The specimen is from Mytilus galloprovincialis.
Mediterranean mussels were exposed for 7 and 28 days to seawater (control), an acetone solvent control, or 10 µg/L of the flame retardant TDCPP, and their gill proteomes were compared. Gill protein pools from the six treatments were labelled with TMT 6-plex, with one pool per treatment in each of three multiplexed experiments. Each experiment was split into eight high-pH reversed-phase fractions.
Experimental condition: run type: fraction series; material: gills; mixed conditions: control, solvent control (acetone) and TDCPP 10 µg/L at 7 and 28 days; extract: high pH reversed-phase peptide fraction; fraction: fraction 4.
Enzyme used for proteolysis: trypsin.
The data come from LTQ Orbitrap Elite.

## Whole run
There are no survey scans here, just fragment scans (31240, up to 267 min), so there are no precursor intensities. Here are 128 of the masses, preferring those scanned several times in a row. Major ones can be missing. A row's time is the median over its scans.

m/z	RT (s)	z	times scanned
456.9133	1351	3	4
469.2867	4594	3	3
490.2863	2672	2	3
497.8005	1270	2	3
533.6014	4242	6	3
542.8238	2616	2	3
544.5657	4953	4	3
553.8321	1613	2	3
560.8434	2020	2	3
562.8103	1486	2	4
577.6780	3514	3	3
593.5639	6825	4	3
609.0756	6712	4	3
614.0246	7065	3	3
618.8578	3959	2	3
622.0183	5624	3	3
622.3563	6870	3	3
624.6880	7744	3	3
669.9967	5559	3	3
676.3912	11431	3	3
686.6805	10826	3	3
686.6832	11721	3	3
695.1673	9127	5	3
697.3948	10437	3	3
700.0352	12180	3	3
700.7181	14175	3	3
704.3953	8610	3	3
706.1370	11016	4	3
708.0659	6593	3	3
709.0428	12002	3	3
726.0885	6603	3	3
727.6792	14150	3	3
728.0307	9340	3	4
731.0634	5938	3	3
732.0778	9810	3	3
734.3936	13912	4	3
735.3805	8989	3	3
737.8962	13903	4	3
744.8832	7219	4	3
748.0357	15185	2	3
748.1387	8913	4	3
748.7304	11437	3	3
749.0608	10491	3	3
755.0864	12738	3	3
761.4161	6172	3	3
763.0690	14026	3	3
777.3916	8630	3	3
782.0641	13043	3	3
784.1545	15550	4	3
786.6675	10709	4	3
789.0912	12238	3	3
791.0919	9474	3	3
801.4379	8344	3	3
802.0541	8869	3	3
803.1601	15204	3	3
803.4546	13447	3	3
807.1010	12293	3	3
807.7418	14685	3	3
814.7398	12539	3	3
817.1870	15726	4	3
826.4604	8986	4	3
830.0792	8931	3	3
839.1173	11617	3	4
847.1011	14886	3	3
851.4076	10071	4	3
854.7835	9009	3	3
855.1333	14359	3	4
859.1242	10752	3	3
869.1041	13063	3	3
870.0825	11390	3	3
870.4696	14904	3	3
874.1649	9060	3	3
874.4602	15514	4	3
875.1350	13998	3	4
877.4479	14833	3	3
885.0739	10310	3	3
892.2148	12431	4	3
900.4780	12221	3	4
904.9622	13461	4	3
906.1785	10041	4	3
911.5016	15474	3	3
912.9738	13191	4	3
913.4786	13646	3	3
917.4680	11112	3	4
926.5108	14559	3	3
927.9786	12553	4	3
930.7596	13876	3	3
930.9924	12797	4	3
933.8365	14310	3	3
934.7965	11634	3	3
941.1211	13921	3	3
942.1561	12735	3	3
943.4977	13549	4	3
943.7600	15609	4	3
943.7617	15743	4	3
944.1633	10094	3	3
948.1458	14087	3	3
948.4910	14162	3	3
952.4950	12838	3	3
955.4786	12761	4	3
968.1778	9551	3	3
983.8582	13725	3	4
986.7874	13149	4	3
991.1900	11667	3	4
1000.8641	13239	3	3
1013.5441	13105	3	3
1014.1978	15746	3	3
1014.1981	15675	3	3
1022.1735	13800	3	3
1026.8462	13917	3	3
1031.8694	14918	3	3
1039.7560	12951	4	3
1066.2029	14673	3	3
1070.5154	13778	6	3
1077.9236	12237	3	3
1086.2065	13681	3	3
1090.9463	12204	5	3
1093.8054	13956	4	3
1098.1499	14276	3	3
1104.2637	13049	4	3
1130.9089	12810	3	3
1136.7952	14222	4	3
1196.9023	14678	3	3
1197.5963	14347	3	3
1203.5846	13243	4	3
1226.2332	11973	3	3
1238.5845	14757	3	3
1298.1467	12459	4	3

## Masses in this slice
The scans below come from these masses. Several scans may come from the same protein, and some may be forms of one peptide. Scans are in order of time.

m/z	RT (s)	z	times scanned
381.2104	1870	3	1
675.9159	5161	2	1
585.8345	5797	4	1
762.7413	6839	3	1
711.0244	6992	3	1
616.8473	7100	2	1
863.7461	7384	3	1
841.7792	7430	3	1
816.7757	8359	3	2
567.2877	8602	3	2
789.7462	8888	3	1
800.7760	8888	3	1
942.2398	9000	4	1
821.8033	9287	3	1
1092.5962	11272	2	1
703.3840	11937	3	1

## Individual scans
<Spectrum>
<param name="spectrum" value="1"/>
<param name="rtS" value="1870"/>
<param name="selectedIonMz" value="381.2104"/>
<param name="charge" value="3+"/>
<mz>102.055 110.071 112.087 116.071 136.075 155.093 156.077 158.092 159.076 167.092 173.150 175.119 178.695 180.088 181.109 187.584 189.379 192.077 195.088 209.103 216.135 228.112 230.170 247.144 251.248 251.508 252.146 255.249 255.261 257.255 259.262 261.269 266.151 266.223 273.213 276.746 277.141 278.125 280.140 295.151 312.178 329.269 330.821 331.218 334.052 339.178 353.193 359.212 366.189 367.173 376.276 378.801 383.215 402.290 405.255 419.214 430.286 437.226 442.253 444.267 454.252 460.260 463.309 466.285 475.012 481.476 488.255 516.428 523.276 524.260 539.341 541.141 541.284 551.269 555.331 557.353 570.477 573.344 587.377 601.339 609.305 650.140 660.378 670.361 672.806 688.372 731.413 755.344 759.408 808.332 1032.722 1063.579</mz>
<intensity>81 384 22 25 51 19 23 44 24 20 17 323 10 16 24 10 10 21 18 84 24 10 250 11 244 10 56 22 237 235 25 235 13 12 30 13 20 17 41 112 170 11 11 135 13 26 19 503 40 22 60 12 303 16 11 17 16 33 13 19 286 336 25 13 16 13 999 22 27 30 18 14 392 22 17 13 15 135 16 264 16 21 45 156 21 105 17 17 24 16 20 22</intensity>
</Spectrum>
Ions assigned: 102.055 imm(E) | 110.071 imm(H) | 112.087 imm(R-NH3) | 158.092 y(1)-NH3 | 159.076 internal SA | 175.119 y(1) | 181.109 internal AH-CO | 209.103 internal AH | 230.170 intact tag | 280.140 internal AAH | 295.151 y(2)-NH3 | 312.178 y(2) | 331.218 a(1) | 359.212 b(1) | 366.189 y(3)-NH3 | 367.173 internal SAAH | 383.215 y(3) | 437.226 y(4)-NH3 | 454.252 y(4) | 460.260 a(2) | 488.255 b(2) | 523.276 y(5)-H2O | 524.260 y(5)-NH3 | 541.284 y(5) | 573.344 a(3) | 601.339 b(3) | 660.378 a(4) | 670.361 b(4)-H2O | 688.372 b(4) | 731.413 a(5) | 759.408 b(5)
Top hit: (+229.16)-EELSAAHR [99%]
Protein: Enabled (MGAL_10B029525, A0A8B6FUH7)

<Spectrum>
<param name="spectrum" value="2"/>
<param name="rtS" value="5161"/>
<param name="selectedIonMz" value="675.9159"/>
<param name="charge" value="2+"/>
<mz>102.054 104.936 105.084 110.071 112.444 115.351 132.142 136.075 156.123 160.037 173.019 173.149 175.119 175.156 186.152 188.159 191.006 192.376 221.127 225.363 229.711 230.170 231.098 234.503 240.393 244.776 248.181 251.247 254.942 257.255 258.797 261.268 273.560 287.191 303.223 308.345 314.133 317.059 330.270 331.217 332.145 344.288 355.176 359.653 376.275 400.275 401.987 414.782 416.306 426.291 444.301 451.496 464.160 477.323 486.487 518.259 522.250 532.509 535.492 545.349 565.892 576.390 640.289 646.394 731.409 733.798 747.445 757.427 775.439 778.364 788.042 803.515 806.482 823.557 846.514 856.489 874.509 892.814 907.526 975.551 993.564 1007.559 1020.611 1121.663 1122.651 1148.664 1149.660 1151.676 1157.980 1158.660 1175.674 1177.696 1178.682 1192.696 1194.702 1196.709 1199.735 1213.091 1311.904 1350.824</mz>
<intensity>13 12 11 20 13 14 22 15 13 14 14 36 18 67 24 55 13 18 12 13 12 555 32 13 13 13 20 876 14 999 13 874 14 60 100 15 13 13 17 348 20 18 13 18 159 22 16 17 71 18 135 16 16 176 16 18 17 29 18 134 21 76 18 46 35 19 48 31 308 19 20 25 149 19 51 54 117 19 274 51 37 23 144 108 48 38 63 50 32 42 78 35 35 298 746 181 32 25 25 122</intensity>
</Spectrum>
Ions assigned: 102.054 imm(E) | 230.170 intact tag | 303.223 a(1) | 314.133 internal TET-H2O | 331.217 b(1) | 332.145 internal TET | 376.275 y(1) | 416.306 a(2) | 426.291 b(2)-H2O | 444.301 b(2) | 477.323 y(2) | 545.349 b(3) | 576.390 y(3) | 747.445 a(5) | 757.427 b(5)-H2O | 775.439 b(5) | 806.482 y(5) | 846.514 a(6) | 856.489 b(6)-H2O | 874.509 b(6) | 907.526 y(6) | 975.551 b(7) | 1020.611 y(7) | 1350.824 parent
Top hit: (+229.16)-TITETVTK(+229.16) [98%]
Protein: Titin (MGAL_10B013764, A0A8B6D7X2)

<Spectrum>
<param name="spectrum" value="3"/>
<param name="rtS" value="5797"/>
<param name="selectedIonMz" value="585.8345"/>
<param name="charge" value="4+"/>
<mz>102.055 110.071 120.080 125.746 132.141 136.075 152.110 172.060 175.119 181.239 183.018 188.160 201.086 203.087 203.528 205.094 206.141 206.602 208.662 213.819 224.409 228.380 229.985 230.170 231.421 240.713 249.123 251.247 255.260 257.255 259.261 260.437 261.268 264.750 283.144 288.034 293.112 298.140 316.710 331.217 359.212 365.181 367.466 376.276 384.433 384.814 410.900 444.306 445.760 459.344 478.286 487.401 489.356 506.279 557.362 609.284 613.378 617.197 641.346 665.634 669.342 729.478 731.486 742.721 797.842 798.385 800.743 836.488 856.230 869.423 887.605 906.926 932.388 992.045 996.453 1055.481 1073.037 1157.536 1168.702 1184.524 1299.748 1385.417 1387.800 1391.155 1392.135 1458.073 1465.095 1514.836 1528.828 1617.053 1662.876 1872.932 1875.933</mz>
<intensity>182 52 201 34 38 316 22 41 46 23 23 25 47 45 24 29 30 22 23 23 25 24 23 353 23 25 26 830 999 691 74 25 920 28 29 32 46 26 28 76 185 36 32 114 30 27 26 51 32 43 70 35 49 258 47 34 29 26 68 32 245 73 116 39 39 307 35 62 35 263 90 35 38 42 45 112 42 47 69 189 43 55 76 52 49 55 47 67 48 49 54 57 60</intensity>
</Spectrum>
Ions assigned: 102.055 imm(E) | 120.080 imm(F) | 136.075 imm(Y) | 230.170 intact tag | 331.217 a(1) | 359.212 b(1) | 376.276 y(1) | 444.306 y(4)(2+) | 478.286 a(2) | 506.279 b(2) | 641.346 a(3) | 669.342 b(3) | 798.385 b(4) | 836.488 y(11)(2+) | 869.423 b(5) | 887.605 y(4) | 1055.481 b(7) | 1184.524 b(8)
Top hit: (+229.16)-EFYEAEGELRPGK(+229.16)K(+229.16) [99%]
Protein: Transcriptional coactivator p15 (PC4) C-terminal domain-containing protein (MGAL_10B093231, A0A8B6C4L7)

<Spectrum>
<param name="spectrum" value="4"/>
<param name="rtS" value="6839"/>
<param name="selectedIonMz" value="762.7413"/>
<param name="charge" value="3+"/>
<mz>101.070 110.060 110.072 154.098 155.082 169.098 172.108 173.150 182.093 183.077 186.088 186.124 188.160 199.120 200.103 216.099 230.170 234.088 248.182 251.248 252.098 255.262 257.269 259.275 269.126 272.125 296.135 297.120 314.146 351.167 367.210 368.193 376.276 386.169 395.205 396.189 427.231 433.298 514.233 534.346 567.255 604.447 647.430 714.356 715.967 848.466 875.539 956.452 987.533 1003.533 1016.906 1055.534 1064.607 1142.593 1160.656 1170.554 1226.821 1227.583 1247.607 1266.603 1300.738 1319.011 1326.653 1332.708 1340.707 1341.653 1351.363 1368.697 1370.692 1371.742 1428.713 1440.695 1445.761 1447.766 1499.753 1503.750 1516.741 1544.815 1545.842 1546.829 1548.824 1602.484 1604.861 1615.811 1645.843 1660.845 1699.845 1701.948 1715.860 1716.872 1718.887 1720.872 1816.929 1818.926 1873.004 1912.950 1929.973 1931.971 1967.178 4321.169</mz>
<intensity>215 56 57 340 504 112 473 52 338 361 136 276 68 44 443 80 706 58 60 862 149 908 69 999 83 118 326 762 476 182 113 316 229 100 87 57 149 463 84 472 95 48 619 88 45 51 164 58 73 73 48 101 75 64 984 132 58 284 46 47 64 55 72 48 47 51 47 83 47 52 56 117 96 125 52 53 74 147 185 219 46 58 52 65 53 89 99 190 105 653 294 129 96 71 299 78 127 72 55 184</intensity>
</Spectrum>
Ions assigned: 101.070 a(1) | 172.108 a(2) | 182.093 b(2)-H2O | 183.077 b(2)-NH3 | 200.103 b(2) | 230.170 intact tag | 272.125 internal VGD | 296.135 b(3)-H2O | 297.120 b(3)-NH3 | 314.146 b(3) | 376.276 y(1) | 386.169 internal NVGD | 395.205 b(4)-H2O | 396.189 b(4)-NH3 | 433.298 y(2) | 514.233 internal PGMLD | 534.346 y(3) | 567.255 b(6)-H2O | 647.430 y(4) | 875.539 y(6) | 1160.656 y(9) | 1701.948 y(14)
Top hit: QANVGDVNTARPGMLDLTGK(+229.16) [90%]
Protein: Diazepam-binding inhibitor (GABA receptor modulator, acyl-CoA-binding protein) (MGAL_10B017802, A0A8B6GG94)

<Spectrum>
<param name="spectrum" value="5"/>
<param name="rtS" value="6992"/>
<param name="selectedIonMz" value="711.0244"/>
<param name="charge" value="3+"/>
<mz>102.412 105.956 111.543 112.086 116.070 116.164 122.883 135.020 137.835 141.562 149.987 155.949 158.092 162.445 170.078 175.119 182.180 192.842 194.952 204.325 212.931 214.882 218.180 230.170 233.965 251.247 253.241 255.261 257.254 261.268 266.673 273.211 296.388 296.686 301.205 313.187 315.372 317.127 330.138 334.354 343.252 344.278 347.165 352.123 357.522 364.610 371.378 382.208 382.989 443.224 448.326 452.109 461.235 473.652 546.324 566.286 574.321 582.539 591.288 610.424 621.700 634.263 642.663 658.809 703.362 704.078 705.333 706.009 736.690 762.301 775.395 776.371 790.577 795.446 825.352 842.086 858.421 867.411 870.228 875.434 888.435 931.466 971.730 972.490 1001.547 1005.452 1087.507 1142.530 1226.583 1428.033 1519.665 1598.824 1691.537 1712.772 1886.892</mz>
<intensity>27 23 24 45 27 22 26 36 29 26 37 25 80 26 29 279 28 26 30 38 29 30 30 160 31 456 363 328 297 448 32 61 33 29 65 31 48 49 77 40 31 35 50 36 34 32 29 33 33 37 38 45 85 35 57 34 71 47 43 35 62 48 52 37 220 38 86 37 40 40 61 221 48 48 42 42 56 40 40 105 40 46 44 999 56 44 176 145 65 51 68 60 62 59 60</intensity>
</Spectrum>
Ions assigned: 112.086 imm(R-NH3) | 158.092 y(1)-NH3 | 175.119 y(1) | 230.170 intact tag | 273.211 a(1) | 301.205 b(1) | 317.127 internal ANM | 330.138 y(3)-NH3 | 347.165 y(3) | 382.208 internal PVAN | 443.224 b(2)-H2O | 461.235 b(2) | 546.324 a(3) | 574.321 b(3) | 591.288 y(5) | 703.362 b(4) | 705.333 y(6) | 776.371 y(7) | 858.421 y(8)-NH3 | 875.434 y(8) | 888.435 b(6) | 972.490 y(9) | 1087.507 y(10) | 1142.530 b(8)-NH3 | 1226.583 y(11)-NH3
Top hit: (+229.16)-AC(+57.02)LEANRDPVANMLGDR [99%]
Protein: U-box domain-containing protein (MGAL_10B000890, A0A8B6HT28)

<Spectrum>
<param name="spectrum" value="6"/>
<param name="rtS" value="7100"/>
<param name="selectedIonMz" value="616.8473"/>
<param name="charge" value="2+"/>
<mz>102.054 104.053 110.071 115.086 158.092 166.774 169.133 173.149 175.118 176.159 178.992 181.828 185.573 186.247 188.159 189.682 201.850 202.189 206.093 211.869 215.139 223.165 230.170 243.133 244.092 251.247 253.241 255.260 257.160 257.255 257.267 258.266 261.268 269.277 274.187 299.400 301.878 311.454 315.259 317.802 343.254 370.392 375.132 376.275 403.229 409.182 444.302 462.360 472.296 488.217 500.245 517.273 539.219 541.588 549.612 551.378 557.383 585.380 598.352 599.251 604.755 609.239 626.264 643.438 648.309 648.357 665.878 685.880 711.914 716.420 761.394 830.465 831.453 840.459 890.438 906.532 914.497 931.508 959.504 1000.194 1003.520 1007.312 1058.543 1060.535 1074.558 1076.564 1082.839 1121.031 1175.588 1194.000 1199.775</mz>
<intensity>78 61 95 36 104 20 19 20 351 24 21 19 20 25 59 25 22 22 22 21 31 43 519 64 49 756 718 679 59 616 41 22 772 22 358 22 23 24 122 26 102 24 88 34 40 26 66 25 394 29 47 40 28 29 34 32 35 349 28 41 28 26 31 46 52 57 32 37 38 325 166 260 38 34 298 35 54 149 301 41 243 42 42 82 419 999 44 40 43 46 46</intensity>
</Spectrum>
Ions assigned: 102.054 imm(E) | 104.053 imm(M) | 158.092 y(1)-NH3 | 175.118 y(1) | 230.170 intact tag | 257.160 y(2)-NH3 | 274.187 y(2) | 315.259 a(1) | 343.254 b(1) | 375.132 internal MNE | 403.229 y(3) | 444.302 a(2) | 472.296 b(2) | 488.217 internal EIMN | 500.245 y(4)-NH3 | 517.273 y(4) | 557.383 a(3) | 585.380 b(3) | 648.309 y(5) | 716.420 b(4) | 761.394 y(6) | 830.465 b(5) | 890.438 y(7) | 931.508 a(6) | 959.504 b(6)
Top hit: (+229.16)-IEIMNEVR [99%]
Protein: Enabled (MGAL_10B029525, A0A8B6FUH7)

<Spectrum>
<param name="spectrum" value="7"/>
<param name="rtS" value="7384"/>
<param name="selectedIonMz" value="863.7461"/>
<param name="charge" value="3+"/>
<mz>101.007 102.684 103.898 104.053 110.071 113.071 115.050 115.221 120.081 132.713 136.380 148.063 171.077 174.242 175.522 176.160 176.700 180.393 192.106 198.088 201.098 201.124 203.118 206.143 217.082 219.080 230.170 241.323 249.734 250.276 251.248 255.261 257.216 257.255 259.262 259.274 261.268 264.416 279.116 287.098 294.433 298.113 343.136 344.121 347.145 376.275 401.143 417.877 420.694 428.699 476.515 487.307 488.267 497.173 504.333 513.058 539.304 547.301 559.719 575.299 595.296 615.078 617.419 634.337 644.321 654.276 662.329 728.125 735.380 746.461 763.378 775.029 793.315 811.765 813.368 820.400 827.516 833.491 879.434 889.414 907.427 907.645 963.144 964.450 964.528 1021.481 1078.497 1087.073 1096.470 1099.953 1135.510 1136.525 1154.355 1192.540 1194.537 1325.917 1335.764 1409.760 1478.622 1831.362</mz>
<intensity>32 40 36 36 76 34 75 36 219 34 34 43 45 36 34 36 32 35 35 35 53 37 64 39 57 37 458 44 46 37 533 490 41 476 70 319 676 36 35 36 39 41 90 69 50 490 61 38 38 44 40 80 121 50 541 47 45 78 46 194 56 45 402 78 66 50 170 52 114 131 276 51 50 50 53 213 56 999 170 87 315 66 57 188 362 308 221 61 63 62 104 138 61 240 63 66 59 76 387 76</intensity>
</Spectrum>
Ions assigned: 104.053 imm(M) | 115.050 internal GG | 120.081 imm(F) | 217.082 internal SE | 219.080 internal MS | 230.170 intact tag | 279.116 internal FM | 287.098 internal GGGD | 376.275 y(1) | 487.307 y(2)-NH3 | 488.267 b(3) | 504.333 y(2) | 547.301 y(7)-H2O(2+) | 575.299 b(4) | 617.419 y(3) | 634.337 a(5) | 644.321 b(5)-H2O | 662.329 b(5) | 735.380 a(6) | 746.461 y(4) | 763.378 b(6) | 820.400 b(7) | 833.491 y(5) | 879.434 a(8) | 889.414 b(8)-H2O | 907.427 b(8) | 964.450 b(9) | 964.528 y(6) | 1021.481 b(10) | 1078.497 b(11) | 1135.510 b(12) | 1192.540 b(13) | 1478.622 b(17)
Top hit: (+229.16)-GSNSSTGSGGGGGGGGDFMSELQK(+229.16) [99%]
Protein: Enabled (MGAL_10B029525, A0A8B6FUH7)

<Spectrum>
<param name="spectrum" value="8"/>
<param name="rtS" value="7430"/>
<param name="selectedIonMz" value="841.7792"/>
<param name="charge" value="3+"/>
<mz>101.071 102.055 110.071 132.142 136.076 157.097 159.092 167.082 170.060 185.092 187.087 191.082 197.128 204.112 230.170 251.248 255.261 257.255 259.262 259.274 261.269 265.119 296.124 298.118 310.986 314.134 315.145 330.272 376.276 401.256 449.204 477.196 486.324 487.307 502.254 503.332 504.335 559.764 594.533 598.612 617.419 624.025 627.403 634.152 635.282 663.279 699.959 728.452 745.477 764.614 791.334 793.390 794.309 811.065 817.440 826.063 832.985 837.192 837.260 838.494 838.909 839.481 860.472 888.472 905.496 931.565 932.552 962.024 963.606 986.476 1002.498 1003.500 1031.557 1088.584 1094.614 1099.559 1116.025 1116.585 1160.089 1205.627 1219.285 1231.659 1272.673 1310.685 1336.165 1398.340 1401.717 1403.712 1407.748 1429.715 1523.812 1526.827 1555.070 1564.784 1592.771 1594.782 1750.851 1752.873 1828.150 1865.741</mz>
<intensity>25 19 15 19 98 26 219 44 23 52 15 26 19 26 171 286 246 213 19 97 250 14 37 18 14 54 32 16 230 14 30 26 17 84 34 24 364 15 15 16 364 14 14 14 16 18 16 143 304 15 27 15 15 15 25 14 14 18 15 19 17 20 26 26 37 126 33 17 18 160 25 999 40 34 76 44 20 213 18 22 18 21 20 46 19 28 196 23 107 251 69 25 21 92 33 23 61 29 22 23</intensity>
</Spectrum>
Ions assigned: 101.071 imm(Q) | 102.055 imm(E) | 136.076 imm(Y) | 157.097 internal PS-CO | 159.092 imm(W) | 167.082 internal PS-H2O | 185.092 internal PS | 230.170 intact tag | 296.124 internal PSE-H2O | 314.134 internal PSE | 315.145 internal WQ | 376.276 y(1) | 477.196 internal PSEY | 486.324 y(2)-H2O | 487.307 y(2)-NH3 | 502.254 b(7)(2+) | 504.335 y(2) | 617.419 y(3) | 663.279 internal PSEYW | 728.452 y(4)-NH3 | 745.477 y(4) | 791.334 internal PSEYWQ | 817.440 b(5) | 888.472 b(6) | 931.565 y(5) | 986.476 b(7)-NH3 | 1003.500 b(7) | 1088.584 a(8) | 1094.614 y(6) | 1099.559 b(8)-NH3 | 1116.585 b(8) | 1310.685 y(8) | 1401.717 a(11) | 1407.748 y(9) | 1429.715 b(11) | 1564.784 a(12) | 1592.771 b(12)
Top hit: (+229.16)-RSETNADLPSEYWQIQK(+229.16) [99%]
Protein: U-box domain-containing protein (MGAL_10B000890, A0A8B6HT28)

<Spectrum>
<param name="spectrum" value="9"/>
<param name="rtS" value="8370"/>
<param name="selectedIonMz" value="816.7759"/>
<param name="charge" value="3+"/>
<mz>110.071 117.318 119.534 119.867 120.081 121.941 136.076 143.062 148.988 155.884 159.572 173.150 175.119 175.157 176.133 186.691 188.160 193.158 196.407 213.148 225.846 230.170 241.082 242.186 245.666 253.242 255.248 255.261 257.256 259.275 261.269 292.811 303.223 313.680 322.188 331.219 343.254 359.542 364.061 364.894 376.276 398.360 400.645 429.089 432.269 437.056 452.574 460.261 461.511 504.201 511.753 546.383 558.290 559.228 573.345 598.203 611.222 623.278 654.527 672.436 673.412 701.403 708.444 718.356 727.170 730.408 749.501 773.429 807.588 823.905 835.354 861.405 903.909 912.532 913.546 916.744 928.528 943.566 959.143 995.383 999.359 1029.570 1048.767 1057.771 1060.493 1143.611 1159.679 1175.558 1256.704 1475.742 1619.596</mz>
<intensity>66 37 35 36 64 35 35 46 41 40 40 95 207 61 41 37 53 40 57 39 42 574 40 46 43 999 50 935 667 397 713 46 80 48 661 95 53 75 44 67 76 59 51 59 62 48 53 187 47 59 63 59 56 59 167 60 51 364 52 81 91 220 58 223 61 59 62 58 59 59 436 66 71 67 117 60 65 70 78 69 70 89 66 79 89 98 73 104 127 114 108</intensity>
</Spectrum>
Ions assigned: 120.081 imm(F) | 175.119 y(1) | 230.170 intact tag | 303.223 a(1) | 322.188 y(2) | 331.219 b(1) | 432.269 a(2) | 460.261 b(2) | 573.345 b(3) | 623.278 y(5) | 673.412 a(4) | 701.403 b(4) | 835.354 y(7) | 928.528 b(6) | 1029.570 b(7) | 1143.611 b(8) | 1256.704 b(9)
Top hit: (+229.16)-TELQNITNLK(+229.16)PDGEDFR [99%]
Protein: CXXC motif containing zinc binding protein (MGAL_10B044146, A0A8B6HPX6)

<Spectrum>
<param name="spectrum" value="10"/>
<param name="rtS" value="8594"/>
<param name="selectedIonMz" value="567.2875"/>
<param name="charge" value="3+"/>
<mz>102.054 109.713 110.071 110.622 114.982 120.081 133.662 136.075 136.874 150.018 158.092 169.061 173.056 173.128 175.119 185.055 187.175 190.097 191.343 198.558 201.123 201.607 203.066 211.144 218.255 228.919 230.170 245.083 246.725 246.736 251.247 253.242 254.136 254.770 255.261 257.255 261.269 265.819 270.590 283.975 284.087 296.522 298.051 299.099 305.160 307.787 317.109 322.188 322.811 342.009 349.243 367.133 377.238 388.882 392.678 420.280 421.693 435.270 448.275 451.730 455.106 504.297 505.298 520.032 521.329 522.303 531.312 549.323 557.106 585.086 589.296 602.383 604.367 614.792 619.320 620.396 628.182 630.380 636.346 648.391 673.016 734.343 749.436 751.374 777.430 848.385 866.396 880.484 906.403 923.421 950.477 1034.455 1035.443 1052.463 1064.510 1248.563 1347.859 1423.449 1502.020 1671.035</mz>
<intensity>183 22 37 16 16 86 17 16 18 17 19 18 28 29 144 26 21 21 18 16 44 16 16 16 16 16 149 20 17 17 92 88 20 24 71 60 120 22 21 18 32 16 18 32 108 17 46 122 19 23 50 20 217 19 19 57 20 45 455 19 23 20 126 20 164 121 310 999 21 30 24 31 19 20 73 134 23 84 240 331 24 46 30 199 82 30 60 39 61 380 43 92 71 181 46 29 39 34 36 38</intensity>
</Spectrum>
Ions assigned: 102.054 imm(E) | 120.081 imm(F) | 158.092 y(1)-NH3 | 173.056 internal GD | 173.128 internal TV-CO | 175.119 y(1) | 201.123 internal TV | 230.170 intact tag | 299.099 internal DNS-H2O | 305.160 y(2)-NH3 | 317.109 internal DNS | 322.188 y(2) | 349.243 a(1) | 377.238 b(1) | 420.280 a(2) | 435.270 y(3) | 448.275 b(2) | 504.297 y(4)-H2O | 521.329 a(3) | 522.303 y(4) | 531.312 b(3)-H2O | 549.323 b(3) | 619.320 y(5)-NH3 | 620.396 a(4) | 630.380 b(4)-H2O | 636.346 y(5) | 648.391 b(4) | 734.343 y(6)-NH3 | 749.436 a(5) | 751.374 y(6) | 777.430 b(5) | 848.385 y(7)-H2O | 866.396 y(7) | 923.421 y(8) | 1034.455 y(9)-H2O | 1035.443 y(9)-NH3 | 1052.463 y(9) | 1064.510 b(8) | 1248.563 b(10)-NH3
Top hit: (+229.16)-FATVEGDDNSIFR [99%]
Protein: U-box domain-containing protein (MGAL_10B000890, A0A8B6HT28)

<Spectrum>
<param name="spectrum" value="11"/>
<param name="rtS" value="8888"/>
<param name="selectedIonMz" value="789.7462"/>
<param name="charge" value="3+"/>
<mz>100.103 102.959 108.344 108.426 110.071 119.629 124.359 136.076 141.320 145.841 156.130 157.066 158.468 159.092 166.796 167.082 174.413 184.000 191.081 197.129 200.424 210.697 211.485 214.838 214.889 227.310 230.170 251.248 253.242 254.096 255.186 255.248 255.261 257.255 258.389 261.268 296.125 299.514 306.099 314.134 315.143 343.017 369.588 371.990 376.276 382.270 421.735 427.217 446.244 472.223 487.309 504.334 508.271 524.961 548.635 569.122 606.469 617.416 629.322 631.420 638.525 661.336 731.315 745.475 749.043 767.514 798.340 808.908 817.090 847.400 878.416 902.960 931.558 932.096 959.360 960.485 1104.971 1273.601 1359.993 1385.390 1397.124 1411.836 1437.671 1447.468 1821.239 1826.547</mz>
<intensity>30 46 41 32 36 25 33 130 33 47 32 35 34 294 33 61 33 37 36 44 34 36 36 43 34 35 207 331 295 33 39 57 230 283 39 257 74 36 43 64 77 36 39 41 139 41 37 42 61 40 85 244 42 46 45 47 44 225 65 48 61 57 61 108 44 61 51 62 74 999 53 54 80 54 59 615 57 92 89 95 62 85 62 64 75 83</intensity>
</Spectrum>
Compared with scan 8, the neutral mass is about 156.10 Da lighter. Recurring here: scan 8's y(1), y(2), y(3), y(4) and y(5). Moved by the same mass: that scan's b(5) to 661.336 (b(4) here), b(7) to 847.400 (b(6) here), b(8) to 960.485 (b(7) here), b(11) to 1273.601 (b(10) here).
Ions assigned: 136.076 imm(Y) | 159.092 imm(W) | 230.170 intact tag | 296.125 internal PSE-H2O | 314.134 internal PSE | 376.276 y(1) | 427.217 internal LPSE | 446.244 b(2) | 487.309 y(2)-NH3 | 504.334 y(2) | 617.416 y(3) | 661.336 b(4) | 745.475 y(4) | 847.400 b(6) | 931.558 y(5) | 960.485 b(7) | 1273.601 b(10)
Top hit: (+229.16)-SETNADLPSEYWQIQK(+229.16) [99%]
Protein: U-box domain-containing protein (MGAL_10B000890, A0A8B6HT28)

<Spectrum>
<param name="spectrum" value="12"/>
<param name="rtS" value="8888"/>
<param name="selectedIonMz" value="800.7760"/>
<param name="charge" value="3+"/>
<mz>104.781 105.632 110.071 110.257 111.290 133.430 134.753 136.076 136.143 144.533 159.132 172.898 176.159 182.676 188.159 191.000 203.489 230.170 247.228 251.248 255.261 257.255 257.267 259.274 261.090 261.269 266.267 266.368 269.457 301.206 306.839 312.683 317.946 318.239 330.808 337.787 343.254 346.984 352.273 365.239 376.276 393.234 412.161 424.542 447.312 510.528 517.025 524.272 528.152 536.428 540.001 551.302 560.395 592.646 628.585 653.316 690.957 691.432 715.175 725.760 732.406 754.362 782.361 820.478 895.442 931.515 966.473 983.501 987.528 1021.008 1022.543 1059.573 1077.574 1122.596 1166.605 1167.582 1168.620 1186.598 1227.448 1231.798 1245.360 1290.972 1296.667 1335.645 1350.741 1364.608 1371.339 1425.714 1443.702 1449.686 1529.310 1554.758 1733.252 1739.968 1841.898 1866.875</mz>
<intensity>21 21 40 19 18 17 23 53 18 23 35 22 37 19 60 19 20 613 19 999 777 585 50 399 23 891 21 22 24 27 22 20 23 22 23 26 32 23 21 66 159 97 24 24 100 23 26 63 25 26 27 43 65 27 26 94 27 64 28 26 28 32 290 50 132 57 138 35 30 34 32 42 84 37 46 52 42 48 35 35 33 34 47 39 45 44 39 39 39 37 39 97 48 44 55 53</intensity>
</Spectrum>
Ions assigned: 136.076 imm(Y) | 230.170 intact tag | 365.239 a(1) | 376.276 y(1) | 393.234 b(1) | 447.312 y(2) | 524.272 b(2) | 560.395 y(3) | 653.316 b(3) | 691.432 y(4) | 754.362 a(4) | 782.361 b(4) | 820.478 y(5) | 895.442 b(5) | 931.515 y(6)-NH3 | 966.473 b(6) | 1059.573 y(7)-H2O | 1077.574 y(7)
Top hit: (+229.16)-YMEEIAK(+229.16)EQEMLAK(+229.16) [99%]
Protein: U-box domain-containing protein (MGAL_10B000890, A0A8B6HT28)

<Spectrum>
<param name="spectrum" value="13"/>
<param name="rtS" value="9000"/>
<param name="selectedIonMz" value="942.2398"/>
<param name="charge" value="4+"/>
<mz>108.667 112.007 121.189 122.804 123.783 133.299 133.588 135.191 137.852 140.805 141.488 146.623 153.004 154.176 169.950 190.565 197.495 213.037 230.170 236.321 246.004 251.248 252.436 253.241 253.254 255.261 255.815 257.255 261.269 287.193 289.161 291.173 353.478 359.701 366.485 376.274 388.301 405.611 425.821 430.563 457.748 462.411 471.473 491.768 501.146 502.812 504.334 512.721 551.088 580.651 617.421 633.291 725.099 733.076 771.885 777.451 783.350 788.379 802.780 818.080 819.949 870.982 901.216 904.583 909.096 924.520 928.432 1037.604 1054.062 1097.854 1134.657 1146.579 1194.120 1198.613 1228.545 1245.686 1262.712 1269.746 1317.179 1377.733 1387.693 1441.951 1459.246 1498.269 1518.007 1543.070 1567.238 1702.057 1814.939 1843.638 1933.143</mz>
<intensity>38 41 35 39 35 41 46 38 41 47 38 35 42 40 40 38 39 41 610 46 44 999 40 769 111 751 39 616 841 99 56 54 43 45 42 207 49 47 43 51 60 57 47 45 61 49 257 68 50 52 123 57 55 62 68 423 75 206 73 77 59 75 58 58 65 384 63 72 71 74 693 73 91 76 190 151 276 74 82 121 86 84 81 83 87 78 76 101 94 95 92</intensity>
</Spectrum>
Ions assigned: 230.170 intact tag | 287.193 b(1) | 376.274 y(1) | 504.334 y(2) | 617.421 y(3) | 777.451 y(4) | 788.379 b(6) | 924.520 y(5) | 1037.604 y(6) | 1134.657 y(7) | 1228.545 b(10)-NH3 | 1245.686 y(8)-NH3 | 1262.712 y(8) | 1377.733 y(9)
Top hit: (+229.16)-GPGMTDRGEDLVSEETAGK(+229.16)DQPLFC(+57.02)LQK(+229.16) [90%]
Protein: U-box domain-containing protein (MGAL_10B000890, A0A8B6HT28)

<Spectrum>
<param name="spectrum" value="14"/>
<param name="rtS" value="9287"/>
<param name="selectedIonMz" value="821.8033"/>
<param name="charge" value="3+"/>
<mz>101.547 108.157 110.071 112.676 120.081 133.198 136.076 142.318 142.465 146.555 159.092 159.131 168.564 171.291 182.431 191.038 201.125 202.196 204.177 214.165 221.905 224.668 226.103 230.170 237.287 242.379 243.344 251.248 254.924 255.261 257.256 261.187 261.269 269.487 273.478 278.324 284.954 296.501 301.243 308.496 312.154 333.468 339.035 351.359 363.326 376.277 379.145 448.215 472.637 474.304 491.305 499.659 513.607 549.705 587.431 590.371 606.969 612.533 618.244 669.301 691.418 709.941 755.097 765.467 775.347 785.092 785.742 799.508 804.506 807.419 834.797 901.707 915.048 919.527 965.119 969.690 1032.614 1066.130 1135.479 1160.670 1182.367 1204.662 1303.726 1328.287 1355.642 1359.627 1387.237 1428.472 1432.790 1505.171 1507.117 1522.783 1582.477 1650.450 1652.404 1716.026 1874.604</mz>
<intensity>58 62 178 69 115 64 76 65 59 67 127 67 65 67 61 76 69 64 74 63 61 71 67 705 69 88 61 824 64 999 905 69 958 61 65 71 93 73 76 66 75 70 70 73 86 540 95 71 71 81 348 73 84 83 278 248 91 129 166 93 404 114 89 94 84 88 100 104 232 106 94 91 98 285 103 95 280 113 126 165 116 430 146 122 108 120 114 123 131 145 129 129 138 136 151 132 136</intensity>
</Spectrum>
Ions assigned: 120.081 imm(F) | 230.170 intact tag | 376.277 y(1) | 491.305 y(2) | 587.431 b(1) | 590.371 y(3) | 618.244 internal PDFEE | 691.418 y(4) | 799.508 b(3) | 804.506 y(5) | 919.527 y(6) | 1032.614 y(7) | 1160.670 y(8) | 1204.662 b(6) | 1303.726 b(7)
Top hit: (+229.16)-K(+229.16)PDFEEVQLDITVDK(+229.16) [99%]
Protein: Titin (MGAL_10B013764, A0A8B6D7X2)

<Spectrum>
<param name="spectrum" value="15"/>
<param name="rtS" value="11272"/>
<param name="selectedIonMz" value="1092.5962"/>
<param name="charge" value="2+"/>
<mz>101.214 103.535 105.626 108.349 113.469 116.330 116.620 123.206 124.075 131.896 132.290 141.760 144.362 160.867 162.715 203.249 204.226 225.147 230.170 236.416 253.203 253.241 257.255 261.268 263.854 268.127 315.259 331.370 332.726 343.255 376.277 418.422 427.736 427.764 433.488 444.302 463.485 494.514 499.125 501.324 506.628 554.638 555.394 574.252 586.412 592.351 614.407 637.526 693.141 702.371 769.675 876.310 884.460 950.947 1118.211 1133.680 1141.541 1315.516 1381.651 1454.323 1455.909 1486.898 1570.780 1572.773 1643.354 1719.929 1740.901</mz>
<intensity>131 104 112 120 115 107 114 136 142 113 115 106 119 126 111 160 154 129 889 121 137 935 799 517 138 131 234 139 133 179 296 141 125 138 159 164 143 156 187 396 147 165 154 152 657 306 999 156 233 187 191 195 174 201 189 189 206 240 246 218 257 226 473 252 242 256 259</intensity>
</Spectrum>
Ions assigned: 230.170 intact tag | 315.259 a(1) | 343.255 b(1) | 376.277 y(1) | 444.302 b(2) | 501.324 b(3) | 574.252 internal PFEAE | 586.412 a(4) | 592.351 y(3) | 614.407 b(4) | 884.460 y(5) | 1570.780 y(11) | 1740.901 y(13)
Top hit: (+229.16)-ITGLPFEAELYESEK(+229.16) [99%]
Protein: Peptidase M24 domain-containing protein (MGAL_10B088931, A0A8B6DFV3)

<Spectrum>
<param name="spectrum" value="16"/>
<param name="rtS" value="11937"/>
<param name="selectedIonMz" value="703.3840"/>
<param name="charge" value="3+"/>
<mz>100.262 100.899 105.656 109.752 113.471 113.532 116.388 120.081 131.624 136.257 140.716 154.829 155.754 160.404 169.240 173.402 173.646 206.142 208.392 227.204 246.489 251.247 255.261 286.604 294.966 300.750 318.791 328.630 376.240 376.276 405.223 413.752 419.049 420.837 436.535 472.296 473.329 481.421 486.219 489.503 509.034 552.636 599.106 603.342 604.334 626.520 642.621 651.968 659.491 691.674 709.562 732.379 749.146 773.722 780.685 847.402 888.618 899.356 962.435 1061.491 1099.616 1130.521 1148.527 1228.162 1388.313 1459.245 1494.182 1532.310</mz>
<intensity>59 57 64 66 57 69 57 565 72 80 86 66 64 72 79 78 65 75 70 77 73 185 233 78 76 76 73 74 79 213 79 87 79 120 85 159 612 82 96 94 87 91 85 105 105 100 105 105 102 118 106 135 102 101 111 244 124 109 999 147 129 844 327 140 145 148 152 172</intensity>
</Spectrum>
Ions assigned: 120.081 imm(F) | 376.276 y(1) | 472.296 b(2) | 473.329 y(2) | 603.342 b(3) | 732.379 b(4) | 847.402 b(5) | 962.435 b(6) | 1061.491 b(7) | 1130.521 b(8)-H2O | 1148.527 b(8)
Top hit: (+229.16)-IEMEDDVSFLLNPK(+229.16) [99%]
Protein: Lysine-specific demethylase 8 (MGAL_10B018325, A0A8B6EKY0)

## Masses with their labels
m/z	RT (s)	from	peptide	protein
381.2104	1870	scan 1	(+229.16)-EELSAAHR	Enabled (A0A8B6FUH7)
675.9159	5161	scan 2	(+229.16)-TITETVTK(+229.16)	Titin (A0A8B6D7X2)
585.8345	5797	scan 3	(+229.16)-EFYEAEGELRPGK(+229.16)K(+229.16)	Transcriptional coactivator p15 (PC4) C-terminal domain-containing protein (A0A8B6C4L7)
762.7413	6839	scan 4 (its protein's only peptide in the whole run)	QANVGDVNTARPGMLDLTGK(+229.16)	Diazepam-binding inhibitor (GABA receptor modulator, acyl-CoA-binding protein) (A0A8B6GG94) (rests on one peptide)
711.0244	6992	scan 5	(+229.16)-AC(+57.02)LEANRDPVANMLGDR	U-box domain-containing protein (A0A8B6HT28)
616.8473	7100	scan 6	(+229.16)-IEIMNEVR	Enabled (A0A8B6FUH7)
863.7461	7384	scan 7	(+229.16)-GSNSSTGSGGGGGGGGDFMSELQK(+229.16)	Enabled (A0A8B6FUH7)
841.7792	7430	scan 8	(+229.16)-RSETNADLPSEYWQIQK(+229.16)	U-box domain-containing protein (A0A8B6HT28)
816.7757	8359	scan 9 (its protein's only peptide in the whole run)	(+229.16)-TELQNITNLK(+229.16)PDGEDFR	CXXC motif containing zinc binding protein (A0A8B6HPX6) (rests on one peptide)
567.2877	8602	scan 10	(+229.16)-FATVEGDDNSIFR	U-box domain-containing protein (A0A8B6HT28)
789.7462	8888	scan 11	(+229.16)-SETNADLPSEYWQIQK(+229.16)	U-box domain-containing protein (A0A8B6HT28)
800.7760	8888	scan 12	(+229.16)-YMEEIAK(+229.16)EQEMLAK(+229.16)	U-box domain-containing protein (A0A8B6HT28)
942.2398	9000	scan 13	(+229.16)-GPGMTDRGEDLVSEETAGK(+229.16)DQPLFC(+57.02)LQK(+229.16)	U-box domain-containing protein (A0A8B6HT28)
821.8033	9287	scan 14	(+229.16)-K(+229.16)PDFEEVQLDITVDK(+229.16)	Titin (A0A8B6D7X2)
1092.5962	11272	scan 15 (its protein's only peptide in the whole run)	(+229.16)-ITGLPFEAELYESEK(+229.16)	Peptidase M24 domain-containing protein (A0A8B6DFV3) (rests on one peptide)
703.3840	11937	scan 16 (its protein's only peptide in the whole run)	(+229.16)-IEMEDDVSFLLNPK(+229.16)	Lysine-specific demethylase 8 (A0A8B6EKY0) (rests on one peptide)

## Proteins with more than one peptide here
- Scans 1, 6 and 7: 3 peptides of Enabled (MGAL_10B029525, A0A8B6FUH7). These scans cover residues 308-331, 426-433 and 449-456 of its 456 residues.
- Scans 2 and 14: 2 peptides of Titin (MGAL_10B013764, A0A8B6D7X2). These scans cover residues 236-258 of its 13812 residues.
- Scans 5, 8, 10, 11, 12 and 13: 6 peptides of U-box domain-containing protein (MGAL_10B000890, A0A8B6HT28). These scans cover residues 71-98, 131-174 and 464-480 of its 1065 residues.